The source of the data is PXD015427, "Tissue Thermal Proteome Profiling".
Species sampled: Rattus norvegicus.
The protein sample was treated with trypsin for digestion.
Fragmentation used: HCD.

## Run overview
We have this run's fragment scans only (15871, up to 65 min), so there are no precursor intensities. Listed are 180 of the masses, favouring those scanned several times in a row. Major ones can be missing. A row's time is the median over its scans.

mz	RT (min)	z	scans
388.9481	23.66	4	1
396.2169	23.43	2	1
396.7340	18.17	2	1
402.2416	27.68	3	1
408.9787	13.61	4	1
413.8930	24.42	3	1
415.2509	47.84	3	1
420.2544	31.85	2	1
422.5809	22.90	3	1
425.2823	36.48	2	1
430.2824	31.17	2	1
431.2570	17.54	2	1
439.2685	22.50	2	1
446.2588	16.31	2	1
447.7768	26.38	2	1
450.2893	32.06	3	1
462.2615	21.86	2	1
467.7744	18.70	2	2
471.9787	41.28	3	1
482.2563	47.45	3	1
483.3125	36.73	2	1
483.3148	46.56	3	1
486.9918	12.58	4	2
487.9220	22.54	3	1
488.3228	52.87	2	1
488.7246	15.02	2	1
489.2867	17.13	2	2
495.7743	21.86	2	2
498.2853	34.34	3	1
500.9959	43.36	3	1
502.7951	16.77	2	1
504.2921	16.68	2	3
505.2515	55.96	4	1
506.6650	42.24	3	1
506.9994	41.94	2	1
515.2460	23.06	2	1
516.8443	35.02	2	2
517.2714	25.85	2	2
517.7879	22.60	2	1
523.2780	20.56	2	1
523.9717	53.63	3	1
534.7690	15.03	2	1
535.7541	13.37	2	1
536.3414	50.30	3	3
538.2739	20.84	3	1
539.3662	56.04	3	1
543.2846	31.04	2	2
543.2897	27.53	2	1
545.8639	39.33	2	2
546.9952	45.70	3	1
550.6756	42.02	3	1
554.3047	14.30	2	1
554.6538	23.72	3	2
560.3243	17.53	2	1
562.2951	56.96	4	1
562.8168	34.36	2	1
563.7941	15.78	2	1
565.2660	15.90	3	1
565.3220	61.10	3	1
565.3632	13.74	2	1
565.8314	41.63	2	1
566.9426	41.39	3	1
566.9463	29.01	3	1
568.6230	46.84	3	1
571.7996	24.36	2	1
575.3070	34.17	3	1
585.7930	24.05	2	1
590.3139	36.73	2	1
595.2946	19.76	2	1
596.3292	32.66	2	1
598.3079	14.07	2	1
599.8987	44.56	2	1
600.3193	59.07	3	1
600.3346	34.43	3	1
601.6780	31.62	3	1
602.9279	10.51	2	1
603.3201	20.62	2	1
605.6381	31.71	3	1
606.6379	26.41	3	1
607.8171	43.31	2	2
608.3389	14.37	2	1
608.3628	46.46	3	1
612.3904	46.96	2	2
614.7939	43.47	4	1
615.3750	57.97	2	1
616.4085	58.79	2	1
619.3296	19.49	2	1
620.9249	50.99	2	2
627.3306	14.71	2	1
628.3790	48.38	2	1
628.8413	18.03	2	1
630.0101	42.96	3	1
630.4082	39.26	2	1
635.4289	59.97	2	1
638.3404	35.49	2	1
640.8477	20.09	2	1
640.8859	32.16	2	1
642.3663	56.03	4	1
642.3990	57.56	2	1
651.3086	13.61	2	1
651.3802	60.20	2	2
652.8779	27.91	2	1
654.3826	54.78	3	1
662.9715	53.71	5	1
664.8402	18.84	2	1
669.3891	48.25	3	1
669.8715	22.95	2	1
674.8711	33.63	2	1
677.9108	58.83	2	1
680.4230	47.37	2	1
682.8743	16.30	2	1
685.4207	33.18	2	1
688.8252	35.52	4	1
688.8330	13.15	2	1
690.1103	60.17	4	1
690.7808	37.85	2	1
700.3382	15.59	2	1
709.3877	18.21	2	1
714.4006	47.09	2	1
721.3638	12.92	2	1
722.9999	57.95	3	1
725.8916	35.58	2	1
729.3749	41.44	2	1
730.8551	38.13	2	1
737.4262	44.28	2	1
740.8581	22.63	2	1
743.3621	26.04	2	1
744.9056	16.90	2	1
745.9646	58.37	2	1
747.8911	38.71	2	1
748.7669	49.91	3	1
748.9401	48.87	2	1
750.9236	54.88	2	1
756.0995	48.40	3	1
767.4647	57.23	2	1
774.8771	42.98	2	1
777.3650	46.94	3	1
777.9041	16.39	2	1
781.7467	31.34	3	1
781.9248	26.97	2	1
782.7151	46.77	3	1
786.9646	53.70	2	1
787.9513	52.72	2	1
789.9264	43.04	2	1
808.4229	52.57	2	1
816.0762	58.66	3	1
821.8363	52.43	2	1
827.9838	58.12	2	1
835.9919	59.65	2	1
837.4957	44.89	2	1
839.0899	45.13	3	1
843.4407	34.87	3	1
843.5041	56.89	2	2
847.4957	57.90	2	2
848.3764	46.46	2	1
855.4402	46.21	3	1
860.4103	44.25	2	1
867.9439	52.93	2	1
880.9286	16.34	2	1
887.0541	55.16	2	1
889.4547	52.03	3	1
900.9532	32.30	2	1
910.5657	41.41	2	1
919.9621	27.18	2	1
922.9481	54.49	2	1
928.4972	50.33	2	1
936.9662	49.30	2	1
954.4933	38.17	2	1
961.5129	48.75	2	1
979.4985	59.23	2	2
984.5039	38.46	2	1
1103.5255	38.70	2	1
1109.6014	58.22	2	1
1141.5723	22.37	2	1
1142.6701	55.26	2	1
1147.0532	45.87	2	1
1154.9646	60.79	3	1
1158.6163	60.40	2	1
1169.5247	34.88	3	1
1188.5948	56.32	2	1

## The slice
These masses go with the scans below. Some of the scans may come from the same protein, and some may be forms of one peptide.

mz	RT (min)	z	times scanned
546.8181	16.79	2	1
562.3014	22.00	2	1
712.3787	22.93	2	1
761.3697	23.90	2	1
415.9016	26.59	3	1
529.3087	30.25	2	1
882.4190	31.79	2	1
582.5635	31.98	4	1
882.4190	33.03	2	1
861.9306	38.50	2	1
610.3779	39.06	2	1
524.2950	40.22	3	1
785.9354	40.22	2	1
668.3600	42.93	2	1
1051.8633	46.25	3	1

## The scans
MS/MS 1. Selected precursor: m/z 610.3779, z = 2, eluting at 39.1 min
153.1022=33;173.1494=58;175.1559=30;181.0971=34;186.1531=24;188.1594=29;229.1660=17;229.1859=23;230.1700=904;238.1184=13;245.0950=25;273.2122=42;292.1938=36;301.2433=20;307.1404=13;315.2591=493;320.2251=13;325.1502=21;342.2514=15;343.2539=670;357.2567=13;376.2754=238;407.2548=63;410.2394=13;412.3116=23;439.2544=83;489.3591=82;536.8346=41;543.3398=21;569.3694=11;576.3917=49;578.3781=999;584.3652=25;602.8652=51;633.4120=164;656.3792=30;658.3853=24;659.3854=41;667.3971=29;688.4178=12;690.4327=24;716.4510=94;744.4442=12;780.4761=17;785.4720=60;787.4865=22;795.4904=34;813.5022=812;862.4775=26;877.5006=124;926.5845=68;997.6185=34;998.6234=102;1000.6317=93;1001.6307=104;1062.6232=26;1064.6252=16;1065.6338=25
Fragment matches: y1 +K(+229.16) = 376.2754 | y2 +I = 489.3591 | y3 +S = 576.3917 | y4 +G = 633.4120 | y6 +PM(+15.99) = 877.5006 | y6^2 = 439.2544 | b1 +(+229.16)-L = 343.2539 | y5-CH4SO = 716.4510 | y6-CH4SO = 813.5022 | y6-CH4SO^2 = 407.2548 | b5-CH4SO = 667.3971 | b6-CH4SO = 780.4761 | a1 = 315.2591 | a2 = 412.3116 | prec-CH4SO^2 = 578.3781 | tag ion = 230.1700
Leading candidate: (+229.16)-LPM(+15.99)GSIK(+229.16) (confidence 99%)
Protein: Ubiquitin domain-containing protein UBFD1 (Ubfd1, A6I8V8)

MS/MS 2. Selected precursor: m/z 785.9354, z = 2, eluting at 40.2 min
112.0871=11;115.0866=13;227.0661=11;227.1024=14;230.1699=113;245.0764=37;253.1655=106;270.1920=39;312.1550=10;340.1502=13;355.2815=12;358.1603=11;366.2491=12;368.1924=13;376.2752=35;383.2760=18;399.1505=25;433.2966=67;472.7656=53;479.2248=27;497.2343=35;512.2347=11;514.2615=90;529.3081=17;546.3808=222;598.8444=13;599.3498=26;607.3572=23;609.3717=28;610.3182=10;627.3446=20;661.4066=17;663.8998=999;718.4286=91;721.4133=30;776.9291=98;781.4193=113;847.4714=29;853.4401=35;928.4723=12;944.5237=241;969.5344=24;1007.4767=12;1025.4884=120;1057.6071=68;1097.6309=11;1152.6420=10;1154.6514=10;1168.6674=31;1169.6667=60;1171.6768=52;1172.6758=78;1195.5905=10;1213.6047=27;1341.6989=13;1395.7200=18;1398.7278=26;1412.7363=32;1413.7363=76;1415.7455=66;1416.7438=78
Fragment matches: y1 +K(+229.16) = 376.2752 | y2 +G = 433.2966 | y3 +L = 546.3808 | y4 +D = 661.4066 | y5 +G = 718.4286 | y6 +E = 847.4714 | y7 +P = 944.5237 | y7^2 = 472.7656 | y8 +L = 1057.6071 | y8^2 = 529.3081 | y9^2 +R = 607.3572 | y10^2 +L = 663.8998 | y11^2 +D = 721.4133 | b2 +ED = 245.0764 | b3 +L = 358.1603 | b4 +R = 514.2615 | b5 +L = 627.3446 | b7 +PE = 853.4401 | b9 +GD = 1025.4884 | b11 +LG = 1195.5905 | y9-NH3^2 = 598.8444 | b2-H2O = 227.0661 | b3-H2O = 340.1502 | b4-NH3 = 497.2343 | b5-NH3 = 610.3182 | b9-H2O = 1007.4767 | a5 = 599.3498 | prec-H2O^2 = 776.9291 | internal PE = 227.1024 | internal LR = 270.1920 | internal LRL = 383.2760 | internal PEGD = 399.1505 | internal PEGDL = 512.2347 | immonium R-NH3 = 112.0871 | tag ion = 230.1699
Leading candidate: EDLRLPEGDLGK(+229.16) (confidence 99%)
Protein: Eukaryotic translation initiation factor 5A-1 (Eif5a, Q3T1J1)

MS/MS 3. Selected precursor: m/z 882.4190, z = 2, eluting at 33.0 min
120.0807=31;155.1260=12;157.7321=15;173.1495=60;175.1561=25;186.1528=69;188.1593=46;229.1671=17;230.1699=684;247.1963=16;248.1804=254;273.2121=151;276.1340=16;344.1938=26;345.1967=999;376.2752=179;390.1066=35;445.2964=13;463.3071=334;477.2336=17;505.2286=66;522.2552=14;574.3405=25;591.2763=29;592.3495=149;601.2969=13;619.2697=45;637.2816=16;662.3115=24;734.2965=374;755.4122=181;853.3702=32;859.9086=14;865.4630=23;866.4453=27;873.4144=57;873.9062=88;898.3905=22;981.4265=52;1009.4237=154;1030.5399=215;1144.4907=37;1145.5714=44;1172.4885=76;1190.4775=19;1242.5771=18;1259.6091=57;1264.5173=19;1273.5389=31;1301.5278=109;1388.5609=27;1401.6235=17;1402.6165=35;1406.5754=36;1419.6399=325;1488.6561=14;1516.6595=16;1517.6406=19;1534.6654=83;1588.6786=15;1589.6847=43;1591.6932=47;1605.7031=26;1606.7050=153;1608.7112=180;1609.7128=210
Fragment matches: y1 +K(+229.16) = 376.2752 | y2 +S = 463.3071 | y3 +E = 592.3495 | y4 +Y = 755.4122 | y6 +FQ = 1030.5399 | y7 +D = 1145.5714 | y8 +N = 1259.6091 | y9 +C(+57.02) = 1419.6399 | b1 +(+229.16)-N(+0.98) = 345.1967 | b2 +C(+57.02) = 505.2286 | b3 +N = 619.2697 | b4 +D = 734.2965 | b6 +FQ = 1009.4237 | b7 +Y = 1172.4885 | b8 +E = 1301.5278 | b9 +S = 1388.5609 | y2-H2O = 445.2964 | y3-H2O = 574.3405 | y5-H2O = 865.4630 | y5-NH3 = 866.4453 | y8-NH3 = 1242.5771 | y9-H2O = 1401.6235 | y9-NH3 = 1402.6165 | a2 = 477.2336 | a3 = 591.2763 | a6 = 981.4265 | a7 = 1144.4907 | a8 = 1273.5389 | prec-H2O^2 = 873.4144 | prec-NH3^2 = 873.9062 | internal FQ = 276.1340 | internal C(+57.02)ND = 390.1066 | immonium F = 120.0807 | tag ion = 230.1699
Leading candidate: (+229.16)-N(+0.98)C(+57.02)NDFQYESK(+229.16) (confidence 99%)
Protein: 14-3-3 protein eta (Ywhah, P68511)

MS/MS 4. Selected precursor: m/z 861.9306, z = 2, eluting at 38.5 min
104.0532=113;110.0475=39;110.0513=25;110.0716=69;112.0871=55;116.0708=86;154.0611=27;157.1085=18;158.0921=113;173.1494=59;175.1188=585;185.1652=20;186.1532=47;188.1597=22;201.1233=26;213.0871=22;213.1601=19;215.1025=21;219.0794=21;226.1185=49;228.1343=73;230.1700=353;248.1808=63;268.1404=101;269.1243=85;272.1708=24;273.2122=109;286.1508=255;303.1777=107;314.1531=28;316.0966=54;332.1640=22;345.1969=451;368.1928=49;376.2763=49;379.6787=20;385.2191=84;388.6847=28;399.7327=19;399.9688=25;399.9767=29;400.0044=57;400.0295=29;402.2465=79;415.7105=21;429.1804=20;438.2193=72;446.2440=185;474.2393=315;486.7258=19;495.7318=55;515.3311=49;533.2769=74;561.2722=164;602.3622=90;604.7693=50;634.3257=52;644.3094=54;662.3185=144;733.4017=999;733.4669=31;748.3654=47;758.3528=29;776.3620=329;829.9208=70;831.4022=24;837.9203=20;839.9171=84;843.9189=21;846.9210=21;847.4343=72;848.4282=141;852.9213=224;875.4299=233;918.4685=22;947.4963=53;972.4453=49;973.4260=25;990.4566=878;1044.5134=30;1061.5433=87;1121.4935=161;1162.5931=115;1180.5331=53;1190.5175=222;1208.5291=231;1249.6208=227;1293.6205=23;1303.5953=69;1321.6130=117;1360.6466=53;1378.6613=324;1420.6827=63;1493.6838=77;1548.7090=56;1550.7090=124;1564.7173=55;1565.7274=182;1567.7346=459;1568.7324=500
Fragment matches: y1 +R = 175.1188 | y2 +Q = 303.1777 | y3 +V = 402.2465 | y4 +L = 515.3311 | y5 +S = 602.3622 | y6 +M = 733.4017 | y7 +D = 848.4282 | y8 +V = 947.4963 | y9 +N = 1061.5433 | y10 +T = 1162.5931 | y11 +S = 1249.6208 | y12 +E = 1378.6613 | b1 +(+229.16)-D = 345.1969 | b2 +E = 474.2393 | b3 +S = 561.2722 | b4 +T = 662.3185 | b5 +N = 776.3620 | b6 +V = 875.4299 | b7 +D = 990.4566 | b8 +M = 1121.4935 | b9 +S = 1208.5291 | b10 +L = 1321.6130 | b11 +V = 1420.6827 | y1-H2O = 157.1085 | y1-NH3 = 158.0921 | y2-NH3 = 286.1508 | y3-NH3 = 385.2191 | y7-NH3 = 831.4022 | y7-H2O^2 = 415.7105 | y9-NH3 = 1044.5134 | y12-H2O = 1360.6466 | b4-H2O = 644.3094 | b5-H2O = 758.3528 | b7-H2O = 972.4453 | b7-NH3 = 973.4260 | b9-H2O = 1190.5175 | b10-H2O = 1303.5953 | a2 = 446.2440 | a3 = 533.2769 | a4 = 634.3257 | a5 = 748.3654 | a6 = 847.4343 | a9 = 1180.5331 | a10 = 1293.6205 | prec-H2O^2 = 852.9213 | internal LV-CO = 185.1652 | internal SL = 201.1233 | internal LV = 213.1601 | internal VD = 215.1025 | internal MS = 219.0794 | internal VQ = 228.1343 | internal MSL-H2O = 314.1531 | internal MSL = 332.1640 | immonium M = 104.0532 | immonium R-NH3 = 112.0871 | tag ion = 230.1700
Leading candidate: (+229.16)-DESTNVDMSLVQR (confidence 99%)
Protein: Annexin (Anxa11, F7FLB7)

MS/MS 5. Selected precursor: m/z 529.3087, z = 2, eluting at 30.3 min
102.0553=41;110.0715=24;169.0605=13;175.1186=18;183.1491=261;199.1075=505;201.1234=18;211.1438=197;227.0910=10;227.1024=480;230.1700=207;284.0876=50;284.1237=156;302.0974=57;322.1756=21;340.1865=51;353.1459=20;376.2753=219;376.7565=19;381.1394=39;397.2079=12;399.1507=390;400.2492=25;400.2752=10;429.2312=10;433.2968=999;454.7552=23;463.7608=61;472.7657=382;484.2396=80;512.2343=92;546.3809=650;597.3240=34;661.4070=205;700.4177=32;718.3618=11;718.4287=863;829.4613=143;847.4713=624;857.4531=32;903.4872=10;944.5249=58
Compared with scan 2, this peptide measures about 513.25 Da lighter. Recurring here: scan 2's y1, y2, y3, y4, y5, y6, y7 and y7^2. Moved by the same mass: that scan's b7 to 340.1865 (b3 here), b9 to 512.2343 (b5 here).
Fragment matches: y1 +K(+229.16) = 376.2753 | y2 +G = 433.2968 | y3 +L = 546.3809 | y4 +D = 661.4070 | y5 +G = 718.4287 | y6 +E = 847.4713 | y7 +P = 944.5249 | y7^2 = 472.7657 | b2 +LP = 211.1438 | b3 +E = 340.1865 | b4 +G = 397.2079 | b5 +D = 512.2343 | y5-H2O = 700.4177 | y6-H2O = 829.4613 | y7-H2O^2 = 463.7608 | b3-H2O = 322.1756 | a2 = 183.1491 | a5 = 484.2396 | internal PE-CO = 199.1075 | internal PE = 227.1024 | internal EGD-H2O = 284.0876 | internal PEG = 284.1237 | internal EGD = 302.0974 | internal PEGD = 399.1507 | immonium E = 102.0553 | tag ion = 230.1700
Leading candidate: LPEGDLGK(+229.16) (confidence 99%)
Protein: Eukaryotic translation initiation factor 5A-1 (Eif5a, Q3T1J1)

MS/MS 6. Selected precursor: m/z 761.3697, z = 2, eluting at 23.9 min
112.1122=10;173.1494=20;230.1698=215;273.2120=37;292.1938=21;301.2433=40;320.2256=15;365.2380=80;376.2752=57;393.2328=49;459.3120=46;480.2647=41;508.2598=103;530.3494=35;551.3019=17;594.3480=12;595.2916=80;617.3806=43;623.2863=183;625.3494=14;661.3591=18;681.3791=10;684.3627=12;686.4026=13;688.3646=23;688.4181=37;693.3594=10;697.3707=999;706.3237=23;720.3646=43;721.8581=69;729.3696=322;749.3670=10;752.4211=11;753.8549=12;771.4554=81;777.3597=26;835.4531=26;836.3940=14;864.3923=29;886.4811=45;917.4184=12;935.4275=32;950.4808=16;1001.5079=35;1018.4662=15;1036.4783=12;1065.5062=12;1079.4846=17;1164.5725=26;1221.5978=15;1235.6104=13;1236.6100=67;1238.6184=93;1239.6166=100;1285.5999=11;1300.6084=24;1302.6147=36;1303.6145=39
Fragment matches: y1 +K(+229.16) = 376.2752 | y3 +AM(+15.99) = 594.3480 | y4 +S = 681.3791 | y5 +A = 752.4211 | b1 +(+229.16)-Y = 393.2328 | b2 +D = 508.2598 | b3 +D = 623.2863 | y2-CH4SO = 459.3120 | y3-CH4SO = 530.3494 | y4-CH4SO = 617.3806 | y5-CH4SO = 688.4181 | y6-CH4SO = 835.4531 | y7-CH4SO = 950.4808 | y8-CH4SO = 1065.5062 | b4-CH4SO = 706.3237 | b5-CH4SO = 777.3597 | b6-CH4SO = 864.3923 | b7-CH4SO = 935.4275 | a1 = 365.2380 | a2 = 480.2647 | a3 = 595.2916 | prec-CH4SO^2 = 729.3696 | tag ion = 230.1698
Leading candidate: (+229.16)-YDDM(+15.99)ASAM(+15.99)K(+229.16) (confidence 99%)
Protein: 14-3-3 protein eta (Ywhah, P68511)

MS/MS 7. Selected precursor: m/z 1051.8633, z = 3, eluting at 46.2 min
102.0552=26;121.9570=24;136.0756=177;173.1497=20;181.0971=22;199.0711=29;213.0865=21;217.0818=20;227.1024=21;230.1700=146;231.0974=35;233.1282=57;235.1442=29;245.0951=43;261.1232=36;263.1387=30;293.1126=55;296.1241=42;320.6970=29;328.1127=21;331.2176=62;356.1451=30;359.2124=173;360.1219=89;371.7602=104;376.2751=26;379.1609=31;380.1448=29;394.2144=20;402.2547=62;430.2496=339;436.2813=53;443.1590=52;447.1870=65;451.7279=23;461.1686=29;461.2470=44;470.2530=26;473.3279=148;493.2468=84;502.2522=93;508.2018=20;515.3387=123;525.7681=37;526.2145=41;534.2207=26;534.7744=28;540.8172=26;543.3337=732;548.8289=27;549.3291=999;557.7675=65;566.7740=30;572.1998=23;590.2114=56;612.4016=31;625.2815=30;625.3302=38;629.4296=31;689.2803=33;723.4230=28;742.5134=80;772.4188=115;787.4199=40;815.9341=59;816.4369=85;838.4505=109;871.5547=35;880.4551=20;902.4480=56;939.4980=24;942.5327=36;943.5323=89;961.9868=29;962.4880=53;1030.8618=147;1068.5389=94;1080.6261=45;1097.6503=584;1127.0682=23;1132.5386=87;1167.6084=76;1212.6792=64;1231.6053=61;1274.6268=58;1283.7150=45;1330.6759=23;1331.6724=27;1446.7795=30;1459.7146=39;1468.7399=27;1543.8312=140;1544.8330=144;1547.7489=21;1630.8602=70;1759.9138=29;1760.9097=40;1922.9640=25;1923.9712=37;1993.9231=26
Fragment matches: y1 +K(+229.16) = 376.2751 | y2 +P = 473.3279 | y3 +R = 629.4296 | y4 +I = 742.5134 | y4^2 = 371.7602 | y5 +E = 871.5547 | y5^2 = 436.2813 | y7 +PE = 1097.6503 | y7^2 = 549.3291 | y8 +D = 1212.6792 | y9 +A = 1283.7150 | y10 +Y = 1446.7795 | y11 +P = 1543.8312 | y11^2 = 772.4188 | y12 +S = 1630.8602 | y12^2 = 815.9341 | y13 +E = 1759.9138 | y13^2 = 880.4551 | y14 +Y = 1922.9640 | y14^2 = 961.9868 | b1 +(+229.16)-E = 359.2124 | b2 +A = 430.2496 | b3 +L = 543.3337 | b5 +PM(+15.99) = 787.4199 | b6 +D = 902.4480 | b8 +TE = 1132.5386 | b9 +V = 1231.6053 | y3-NH3 = 612.4016 | y7-NH3 = 1080.6261 | y7-NH3^2 = 540.8172 | b5-CH4SO = 723.4230 | b6-CH4SO = 838.4505 | b7-CH4SO = 939.4980 | b8-CH4SO = 1068.5389 | b9-CH4SO = 1167.6084 | b10-CH4SO = 1330.6759 | b11-CH4SO = 1459.7146 | a1 = 331.2176 | a2 = 402.2547 | a3 = 515.3387 | internal DT-H2O = 199.0711 | internal DP = 213.0865 | internal DT = 217.0818 | internal PE = 227.1024 | internal TE = 231.0974 | internal PY-CO = 233.1282 | internal VY-CO = 235.1442 | internal PM(+15.99) = 245.0951 | internal PY = 261.1232 | internal VY = 263.1387 | internal YE = 293.1126 | internal PEE = 356.1451 | internal PM(+15.99)D = 360.1219 | internal YES = 380.1448 | internal PYAD = 447.1870 | internal PM(+15.99)DT = 461.1686 | internal PM(+15.99)DTE = 590.2114 | internal PEEIR = 625.3302 | internal PM(+15.99)DTEV = 689.2803 | immonium E = 102.0552 | immonium Y = 136.0756 | tag ion = 230.1700 | y12^2 isotope = 816.4369 | y14^2 isotope = 962.4880 | b10-CH4SO isotope = 1331.6724 | y11 isotope = 1544.8330 | y13 isotope = 1760.9097 | y14 isotope = 1923.9712
Leading candidate: (+229.16)-EALPM(+15.99)DTEVYESPYADPEEIRPK(+229.16) (confidence 99%)
Protein: Tyrosine-protein kinase SYK (Syk, Q64725)

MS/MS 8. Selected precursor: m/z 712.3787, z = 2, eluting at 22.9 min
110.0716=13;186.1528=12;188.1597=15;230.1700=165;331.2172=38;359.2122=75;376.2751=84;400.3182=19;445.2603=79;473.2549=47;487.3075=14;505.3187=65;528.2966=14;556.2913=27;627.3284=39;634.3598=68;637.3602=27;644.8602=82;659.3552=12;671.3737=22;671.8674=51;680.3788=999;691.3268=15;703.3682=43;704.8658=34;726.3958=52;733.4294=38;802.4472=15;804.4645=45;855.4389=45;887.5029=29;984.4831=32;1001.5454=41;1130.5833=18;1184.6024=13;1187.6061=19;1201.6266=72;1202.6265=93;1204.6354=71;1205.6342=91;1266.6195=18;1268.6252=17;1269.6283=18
Fragment matches: y1 +K(+229.16) = 376.2751 | y2 +E = 505.3187 | y3 +E = 634.3598 | y4 +V = 733.4294 | y5 +A = 804.4645 | b1 +(+229.16)-E = 359.2122 | b2 +N = 473.2549 | b4 +M(+15.99)A = 691.3268 | y2-H2O = 487.3075 | y6-CH4SO = 887.5029 | y7-CH4SO = 1001.5454 | b3-CH4SO = 556.2913 | b4-CH4SO = 627.3284 | b5-CH4SO = 726.3958 | b6-CH4SO = 855.4389 | b7-CH4SO = 984.4831 | a1 = 331.2172 | a2 = 445.2603 | prec-CH4SO^2 = 680.3788 | prec-H2O^2 = 703.3682 | tag ion = 230.1700
Leading candidate: (+229.16)-ENM(+15.99)AVEEK(+229.16) (confidence 99%)
Protein: Coiled-coil domain containing 9 (Ccdc9, M0RA86)

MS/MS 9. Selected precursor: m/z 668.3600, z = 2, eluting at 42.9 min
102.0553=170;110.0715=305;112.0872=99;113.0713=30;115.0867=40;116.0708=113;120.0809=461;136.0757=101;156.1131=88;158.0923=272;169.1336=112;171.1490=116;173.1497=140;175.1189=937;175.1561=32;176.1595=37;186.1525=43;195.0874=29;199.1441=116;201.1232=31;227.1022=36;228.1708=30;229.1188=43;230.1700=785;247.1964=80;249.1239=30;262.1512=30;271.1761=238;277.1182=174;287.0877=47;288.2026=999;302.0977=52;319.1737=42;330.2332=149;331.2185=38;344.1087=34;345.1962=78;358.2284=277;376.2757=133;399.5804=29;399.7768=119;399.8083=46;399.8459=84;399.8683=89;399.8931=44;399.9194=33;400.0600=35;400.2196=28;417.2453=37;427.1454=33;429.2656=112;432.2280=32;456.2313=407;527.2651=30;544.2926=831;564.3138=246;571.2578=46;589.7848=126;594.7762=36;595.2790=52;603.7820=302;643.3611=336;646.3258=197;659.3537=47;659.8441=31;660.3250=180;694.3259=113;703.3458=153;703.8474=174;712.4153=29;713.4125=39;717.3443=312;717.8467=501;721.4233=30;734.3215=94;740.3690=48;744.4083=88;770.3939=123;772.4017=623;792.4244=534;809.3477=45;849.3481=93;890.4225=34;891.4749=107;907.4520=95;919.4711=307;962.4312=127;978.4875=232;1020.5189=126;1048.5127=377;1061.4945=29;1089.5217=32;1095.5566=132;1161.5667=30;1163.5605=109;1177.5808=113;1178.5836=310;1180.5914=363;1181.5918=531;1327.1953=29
Fragment matches: y1 +R = 175.1189 | y2 +L = 288.2026 | y3 +E = 417.2453 | y4 +F = 564.3138 | y6 +VE = 792.4244 | y7 +D = 907.4520 | y8 +A = 978.4875 | b1 +(+229.16)-Q = 358.2284 | b2 +A = 429.2656 | b3 +D = 544.2926 | b4 +V = 643.3611 | b5 +E = 772.4017 | b6 +F = 919.4711 | b7 +E = 1048.5127 | y1-NH3 = 158.0923 | y2-NH3 = 271.1761 | y3-NH3 = 400.2196 | y7-NH3 = 890.4225 | b3-NH3 = 527.2651 | a1 = 330.2332 | a5 = 744.4083 | a6 = 891.4749 | a7 = 1020.5189 | prec-H2O^2 = 659.3537 | prec-NH3^2 = 659.8441 | internal VE-CO = 201.1232 | internal VE = 229.1188 | internal EF-CO = 249.1239 | internal EF = 277.1182 | immonium E = 102.0553 | immonium R-NH3 = 112.0872 | immonium F = 120.0809 | tag ion = 230.1700
Leading candidate: (+229.16)-QADVEFELR (confidence 99%)
Protein: MICAL-like protein 1 (Micall1, D3ZQL6)

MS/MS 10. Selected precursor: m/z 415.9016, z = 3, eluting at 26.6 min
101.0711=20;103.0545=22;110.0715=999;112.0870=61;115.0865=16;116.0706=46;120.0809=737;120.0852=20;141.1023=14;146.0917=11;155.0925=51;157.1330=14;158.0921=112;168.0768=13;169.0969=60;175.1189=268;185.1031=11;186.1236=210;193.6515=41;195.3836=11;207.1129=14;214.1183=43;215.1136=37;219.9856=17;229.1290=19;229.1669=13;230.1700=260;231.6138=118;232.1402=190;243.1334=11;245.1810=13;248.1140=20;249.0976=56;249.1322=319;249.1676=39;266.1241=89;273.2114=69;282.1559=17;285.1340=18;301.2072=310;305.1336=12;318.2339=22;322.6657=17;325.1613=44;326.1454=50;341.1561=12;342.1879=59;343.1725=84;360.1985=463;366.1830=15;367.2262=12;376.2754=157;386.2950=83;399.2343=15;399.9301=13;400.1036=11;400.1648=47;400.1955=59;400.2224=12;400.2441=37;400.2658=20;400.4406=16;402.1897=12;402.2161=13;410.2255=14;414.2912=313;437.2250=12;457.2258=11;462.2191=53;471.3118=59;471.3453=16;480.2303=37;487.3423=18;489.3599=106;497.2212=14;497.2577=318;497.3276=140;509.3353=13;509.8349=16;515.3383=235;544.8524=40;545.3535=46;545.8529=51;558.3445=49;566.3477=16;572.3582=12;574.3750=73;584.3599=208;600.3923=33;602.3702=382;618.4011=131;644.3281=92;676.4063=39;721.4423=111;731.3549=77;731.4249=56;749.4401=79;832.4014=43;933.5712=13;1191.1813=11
Fragment matches: y1 +R = 175.1189 | y2 +G = 232.1402 | y3 +Q = 360.1985 | y4 +H = 497.2577 | y4^2 = 249.1322 | y5 +F = 644.3281 | y5^2 = 322.6657 | y6 +S = 731.3549 | y6^2 = 366.1830 | y7 +T = 832.4014 | b1 +(+229.16)-A = 301.2072 | b2 +I = 414.2912 | b3 +T = 515.3383 | b4 +S = 602.3702 | b5 +F = 749.4401 | y1-NH3 = 158.0921 | y2-NH3 = 215.1136 | y3-H2O = 342.1879 | y3-NH3 = 343.1725 | y4-NH3 = 480.2303 | b3-H2O = 497.3276 | b4-H2O = 584.3599 | b5-H2O = 731.4249 | a1 = 273.2114 | a2 = 386.2950 | a3 = 487.3423 | a4 = 574.3750 | a5 = 721.4423 | prec-NH3^3 = 410.2255 | internal HQ = 266.1241 | internal FH = 285.1340 | immonium Q = 101.0711 | immonium H = 110.0715 | immonium R-NH3 = 112.0870 | immonium F = 120.0809 | tag ion = 230.1700
Leading candidate: (+229.16)-AITSFHQGR (confidence 99%)
Protein: ATP-dependent RNA helicase DDX54 (Ddx54, D3ZHY6)

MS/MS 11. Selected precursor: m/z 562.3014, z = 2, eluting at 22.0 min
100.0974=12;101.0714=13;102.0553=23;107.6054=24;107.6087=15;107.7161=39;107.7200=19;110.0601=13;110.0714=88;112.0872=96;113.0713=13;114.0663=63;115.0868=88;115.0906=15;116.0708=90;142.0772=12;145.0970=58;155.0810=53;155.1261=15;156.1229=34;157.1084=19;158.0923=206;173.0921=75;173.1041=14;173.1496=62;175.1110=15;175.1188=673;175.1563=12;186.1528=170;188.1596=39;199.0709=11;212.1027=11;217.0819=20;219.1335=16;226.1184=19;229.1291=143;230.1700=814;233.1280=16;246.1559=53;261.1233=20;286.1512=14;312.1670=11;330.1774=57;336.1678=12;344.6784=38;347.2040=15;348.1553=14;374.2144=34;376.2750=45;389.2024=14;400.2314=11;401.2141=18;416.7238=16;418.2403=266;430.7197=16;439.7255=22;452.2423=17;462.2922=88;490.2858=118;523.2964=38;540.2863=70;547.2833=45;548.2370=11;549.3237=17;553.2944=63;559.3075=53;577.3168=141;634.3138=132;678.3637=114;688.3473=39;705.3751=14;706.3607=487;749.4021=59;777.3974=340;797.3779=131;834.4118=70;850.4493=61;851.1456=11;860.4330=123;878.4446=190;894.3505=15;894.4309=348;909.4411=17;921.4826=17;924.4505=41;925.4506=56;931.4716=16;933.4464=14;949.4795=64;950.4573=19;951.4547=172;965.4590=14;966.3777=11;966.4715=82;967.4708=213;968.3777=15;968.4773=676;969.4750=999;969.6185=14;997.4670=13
Fragment matches: y1 +R = 175.1188 | y2 +A = 246.1559 | y3 +T = 347.2040 | y4 +A = 418.2403 | y5 +E = 547.2833 | y6 +S = 634.3138 | y7 +Y = 797.3779 | b2 +(+229.16)-PY = 490.2858 | b3 +S = 577.3168 | b4 +E = 706.3607 | b5 +A = 777.3974 | b6 +T = 878.4446 | b7 +A = 949.4795 | y1-H2O = 157.1084 | y1-NH3 = 158.0923 | y2-NH3 = 229.1291 | y3-NH3 = 330.1774 | y4-H2O = 400.2314 | y4-NH3 = 401.2141 | b3-H2O = 559.3075 | b4-H2O = 688.3473 | b6-H2O = 860.4330 | b7-H2O = 931.4716 | a2 = 462.2922 | a3 = 549.3237 | a4 = 678.3637 | a5 = 749.4021 | a6 = 850.4493 | a7 = 921.4826 | prec-H2O^2 = 553.2944 | immonium E = 102.0553 | immonium R-NH3 = 112.0872 | tag ion = 230.1700
Leading candidate: (+229.16)-PYSEATAR (confidence 99%)
Protein: AFG3 like matrix AAA peptidase subunit 2 (Afg3l2, F1LN92)

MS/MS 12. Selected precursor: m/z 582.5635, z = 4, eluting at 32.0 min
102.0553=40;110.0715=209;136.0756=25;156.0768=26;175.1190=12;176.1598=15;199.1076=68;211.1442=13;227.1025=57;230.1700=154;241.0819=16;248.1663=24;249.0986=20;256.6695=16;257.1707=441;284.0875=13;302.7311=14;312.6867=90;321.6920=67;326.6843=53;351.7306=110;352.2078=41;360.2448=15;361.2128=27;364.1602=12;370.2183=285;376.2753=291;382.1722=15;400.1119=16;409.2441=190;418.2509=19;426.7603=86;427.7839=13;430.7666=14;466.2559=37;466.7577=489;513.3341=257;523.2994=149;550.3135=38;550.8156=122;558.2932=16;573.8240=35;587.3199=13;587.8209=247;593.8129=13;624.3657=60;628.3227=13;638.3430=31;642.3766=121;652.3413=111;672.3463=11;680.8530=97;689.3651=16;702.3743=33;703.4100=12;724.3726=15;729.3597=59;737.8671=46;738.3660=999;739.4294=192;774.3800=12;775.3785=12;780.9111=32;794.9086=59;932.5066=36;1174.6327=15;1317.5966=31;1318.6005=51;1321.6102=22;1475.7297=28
Fragment matches: y1 +K(+229.16) = 376.2753 | y2 +H = 513.3341 | y2^2 = 257.1707 | y3 +E = 642.3766 | y3^2 = 321.6920 | y4 +P = 739.4294 | y4^2 = 370.2183 | y5^2 +L = 426.7603 | b2^2 +(+229.16)-K(+229.16)D = 351.7306 | b3^2 +D = 409.2441 | b4 +D = 932.5066 | b4^2 = 466.7577 | b5^2 +I = 523.2994 | b6 +E = 1174.6327 | b6^2 = 587.8209 | b7^2 +E = 652.3413 | b8^2 +G = 680.8530 | b9 +D = 1475.7297 | b9^2 = 738.3660 | b10^2 +L = 794.9086 | y3-H2O = 624.3657 | y3-H2O^2 = 312.6867 | y4-H2O^2 = 361.2128 | y5-NH3^2 = 418.2509 | y10-H2O^2 = 689.3651 | b8-NH3^2 = 672.3463 | b9-H2O^2 = 729.3597 | internal PE-CO = 199.1076 | internal LP = 211.1442 | internal PE = 227.1025 | internal PEH = 364.1602 | immonium E = 102.0553 | immonium H = 110.0715 | tag ion = 230.1700
Leading candidate: (+229.16)-K(+229.16)DDDIEEGDLPEHK(+229.16) (confidence 99%)
Protein: LRP chaperone MESD (Mesd, Q5U2R7)

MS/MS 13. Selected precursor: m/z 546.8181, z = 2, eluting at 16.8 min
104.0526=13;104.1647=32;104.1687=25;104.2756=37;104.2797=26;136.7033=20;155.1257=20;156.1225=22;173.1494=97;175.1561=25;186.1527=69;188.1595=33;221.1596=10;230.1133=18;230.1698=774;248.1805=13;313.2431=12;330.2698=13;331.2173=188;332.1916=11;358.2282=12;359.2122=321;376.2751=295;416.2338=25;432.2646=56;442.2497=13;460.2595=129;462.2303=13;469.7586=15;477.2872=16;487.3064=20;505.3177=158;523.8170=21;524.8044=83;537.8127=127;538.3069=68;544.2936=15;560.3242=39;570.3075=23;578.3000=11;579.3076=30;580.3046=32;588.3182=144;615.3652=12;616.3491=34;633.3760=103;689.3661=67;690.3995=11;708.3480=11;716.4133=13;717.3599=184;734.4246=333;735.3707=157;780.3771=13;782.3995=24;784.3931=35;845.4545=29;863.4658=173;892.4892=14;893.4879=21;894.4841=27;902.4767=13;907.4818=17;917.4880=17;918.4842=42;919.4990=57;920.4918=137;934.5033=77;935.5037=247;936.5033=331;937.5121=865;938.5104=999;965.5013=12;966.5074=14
Fragment matches: -
Leading candidate: no confident match

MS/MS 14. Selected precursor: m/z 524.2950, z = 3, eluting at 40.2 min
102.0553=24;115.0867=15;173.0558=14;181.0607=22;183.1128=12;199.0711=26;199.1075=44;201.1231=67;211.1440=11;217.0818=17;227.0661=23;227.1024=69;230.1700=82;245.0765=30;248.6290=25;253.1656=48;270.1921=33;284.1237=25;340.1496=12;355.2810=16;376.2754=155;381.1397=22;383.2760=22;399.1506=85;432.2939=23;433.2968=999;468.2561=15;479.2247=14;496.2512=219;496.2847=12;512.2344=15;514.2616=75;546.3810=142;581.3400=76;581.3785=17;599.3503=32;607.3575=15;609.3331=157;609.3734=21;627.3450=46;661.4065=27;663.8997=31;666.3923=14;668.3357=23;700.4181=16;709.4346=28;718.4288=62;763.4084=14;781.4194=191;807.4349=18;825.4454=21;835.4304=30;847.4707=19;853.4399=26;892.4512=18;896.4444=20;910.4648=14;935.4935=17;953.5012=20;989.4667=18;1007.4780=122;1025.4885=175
The same neutral mass as scan 2, at another charge and at about the same time. The peaks in common include scan 2's y1, y2, y3, y4, y5, y6, y9^2 and y10^2.
Fragment matches: y1 +K(+229.16) = 376.2754 | y2 +G = 433.2968 | y3 +L = 546.3810 | y4 +D = 661.4065 | y5 +G = 718.4288 | y6 +E = 847.4707 | y9^2 +RLP = 607.3575 | y10^2 +L = 663.8997 | b2 +ED = 245.0765 | b4 +LR = 514.2616 | b5 +L = 627.3450 | b7 +PE = 853.4399 | b8 +G = 910.4648 | b9 +D = 1025.4885 | y5-H2O = 700.4181 | b2-H2O = 227.0661 | b3-H2O = 340.1496 | b4-H2O = 496.2512 | b4-H2O^2 = 248.6290 | b5-H2O = 609.3331 | b7-H2O = 835.4304 | b8-H2O = 892.4512 | b9-H2O = 1007.4780 | a1 = 102.0553 | a2 = 217.0818 | a5 = 599.3503 | a7 = 825.4454 | internal GD = 173.0558 | internal PE-CO = 199.1075 | internal LP = 211.1440 | internal PE = 227.1024 | internal LR = 270.1921 | internal PEG = 284.1237 | internal LRL = 383.2760 | internal PEGD = 399.1506 | internal RLPE = 496.2847 | internal PEGDL = 512.2344 | tag ion = 230.1700
Leading candidate: EDLRLPEGDLGK(+229.16) (confidence 99%)
Protein: Eukaryotic translation initiation factor 5A-1 (Eif5a, Q3T1J1)

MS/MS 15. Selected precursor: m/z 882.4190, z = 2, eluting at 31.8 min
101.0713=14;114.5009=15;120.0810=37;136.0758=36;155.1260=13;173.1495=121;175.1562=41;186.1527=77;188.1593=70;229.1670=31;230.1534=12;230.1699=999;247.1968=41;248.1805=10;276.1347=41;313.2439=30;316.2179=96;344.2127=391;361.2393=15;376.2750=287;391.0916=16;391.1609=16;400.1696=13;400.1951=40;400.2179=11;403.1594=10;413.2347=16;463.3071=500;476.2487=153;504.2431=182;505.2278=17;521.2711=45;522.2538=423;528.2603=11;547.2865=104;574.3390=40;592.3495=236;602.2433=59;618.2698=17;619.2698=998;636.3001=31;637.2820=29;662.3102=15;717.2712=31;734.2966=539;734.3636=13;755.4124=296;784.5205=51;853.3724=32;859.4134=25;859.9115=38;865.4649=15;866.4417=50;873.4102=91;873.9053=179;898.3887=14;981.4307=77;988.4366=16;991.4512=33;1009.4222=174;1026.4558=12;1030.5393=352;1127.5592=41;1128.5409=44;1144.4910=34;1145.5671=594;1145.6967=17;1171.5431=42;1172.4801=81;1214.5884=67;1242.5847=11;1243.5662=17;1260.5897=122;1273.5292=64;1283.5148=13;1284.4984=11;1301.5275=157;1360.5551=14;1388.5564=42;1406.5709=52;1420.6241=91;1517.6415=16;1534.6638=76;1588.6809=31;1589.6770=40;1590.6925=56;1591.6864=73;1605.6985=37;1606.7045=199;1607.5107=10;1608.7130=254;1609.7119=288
The same precursor as scan 3. A modification may sit on another residue here, which would move the fragments between the two sites. Recurring here: that scan's b8, b9, y1, y2, y3, y4, y6 and y7.
Fragment matches: y1 +K(+229.16) = 376.2750 | y2 +S = 463.3071 | y3 +E = 592.3495 | y4 +Y = 755.4124 | y6 +FQ = 1030.5393 | y7 +D = 1145.5671 | y8 +N(+0.98) = 1260.5897 | y9 +C(+57.02) = 1420.6241 | b1 +(+229.16)-N = 344.2127 | b2 +C(+57.02) = 504.2431 | b3 +N(+0.98) = 619.2698 | b4 +D = 734.2966 | b6 +FQ = 1009.4222 | b7 +Y = 1172.4801 | b8 +E = 1301.5275 | b9 +S = 1388.5564 | y3-H2O = 574.3390 | y5-H2O = 865.4649 | y5-NH3 = 866.4417 | y7-H2O = 1127.5592 | y7-NH3 = 1128.5409 | y8-H2O = 1242.5847 | y8-NH3 = 1243.5662 | b3-NH3 = 602.2433 | b4-NH3 = 717.2712 | b8-H2O = 1283.5148 | b8-NH3 = 1284.4984 | a1 = 316.2179 | a2 = 476.2487 | a6 = 981.4307 | a7 = 1144.4910 | a8 = 1273.5292 | prec-H2O^2 = 873.4102 | prec-NH3^2 = 873.9053 | internal FQ = 276.1347 | internal C(+57.02)N(+0.98)D = 391.0916 | internal DFQ = 391.1609 | immonium Q = 101.0713 | immonium F = 120.0810 | immonium Y = 136.0758 | tag ion = 230.1699
Leading candidate: (+229.16)-NC(+57.02)N(+0.98)DFQYESK(+229.16) (confidence 99%)
Protein: 14-3-3 protein eta (Ywhah, P68511)

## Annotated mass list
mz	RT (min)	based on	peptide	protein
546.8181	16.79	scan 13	unassigned	-
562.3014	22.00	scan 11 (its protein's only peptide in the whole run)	(+229.16)-PYSEATAR	Afg3l2 (rests on one peptide)
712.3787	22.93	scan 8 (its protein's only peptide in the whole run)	(+229.16)-ENM(+15.99)AVEEK(+229.16)	Ccdc9 (rests on one peptide)
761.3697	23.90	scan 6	(+229.16)-YDDM(+15.99)ASAM(+15.99)K(+229.16)	Ywhah
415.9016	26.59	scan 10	(+229.16)-AITSFHQGR	Ddx54
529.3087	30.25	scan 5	LPEGDLGK(+229.16)	Eif5a
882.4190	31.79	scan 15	(+229.16)-NC(+57.02)N(+0.98)DFQYESK(+229.16)	Ywhah
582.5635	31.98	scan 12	(+229.16)-K(+229.16)DDDIEEGDLPEHK(+229.16)	Mesd
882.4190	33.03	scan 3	(+229.16)-N(+0.98)C(+57.02)NDFQYESK(+229.16)	Ywhah
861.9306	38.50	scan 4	(+229.16)-DESTNVDMSLVQR	Anxa11
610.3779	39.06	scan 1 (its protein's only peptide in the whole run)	(+229.16)-LPM(+15.99)GSIK(+229.16)	Ubfd1 (rests on one peptide)
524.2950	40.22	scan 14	EDLRLPEGDLGK(+229.16)	Eif5a
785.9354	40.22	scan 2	EDLRLPEGDLGK(+229.16)	Eif5a
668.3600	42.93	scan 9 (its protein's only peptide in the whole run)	(+229.16)-QADVEFELR	Micall1 (rests on one peptide)
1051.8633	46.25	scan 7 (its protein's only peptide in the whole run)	(+229.16)-EALPM(+15.99)DTEVYESPYADPEEIRPK(+229.16)	Syk (rests on one peptide)

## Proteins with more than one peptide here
- Scans 2, 5 and 14: 2 peptides of Eukaryotic translation initiation factor 5A-1 (Eif5a, Q3T1J1). These scans cover residues 110-121 of its 154 residues.
- Scans 3, 6 and 15: 2 peptides of 14-3-3 protein eta (Ywhah, P68511). These scans cover residues 20-28 and 111-120 of its 246 residues.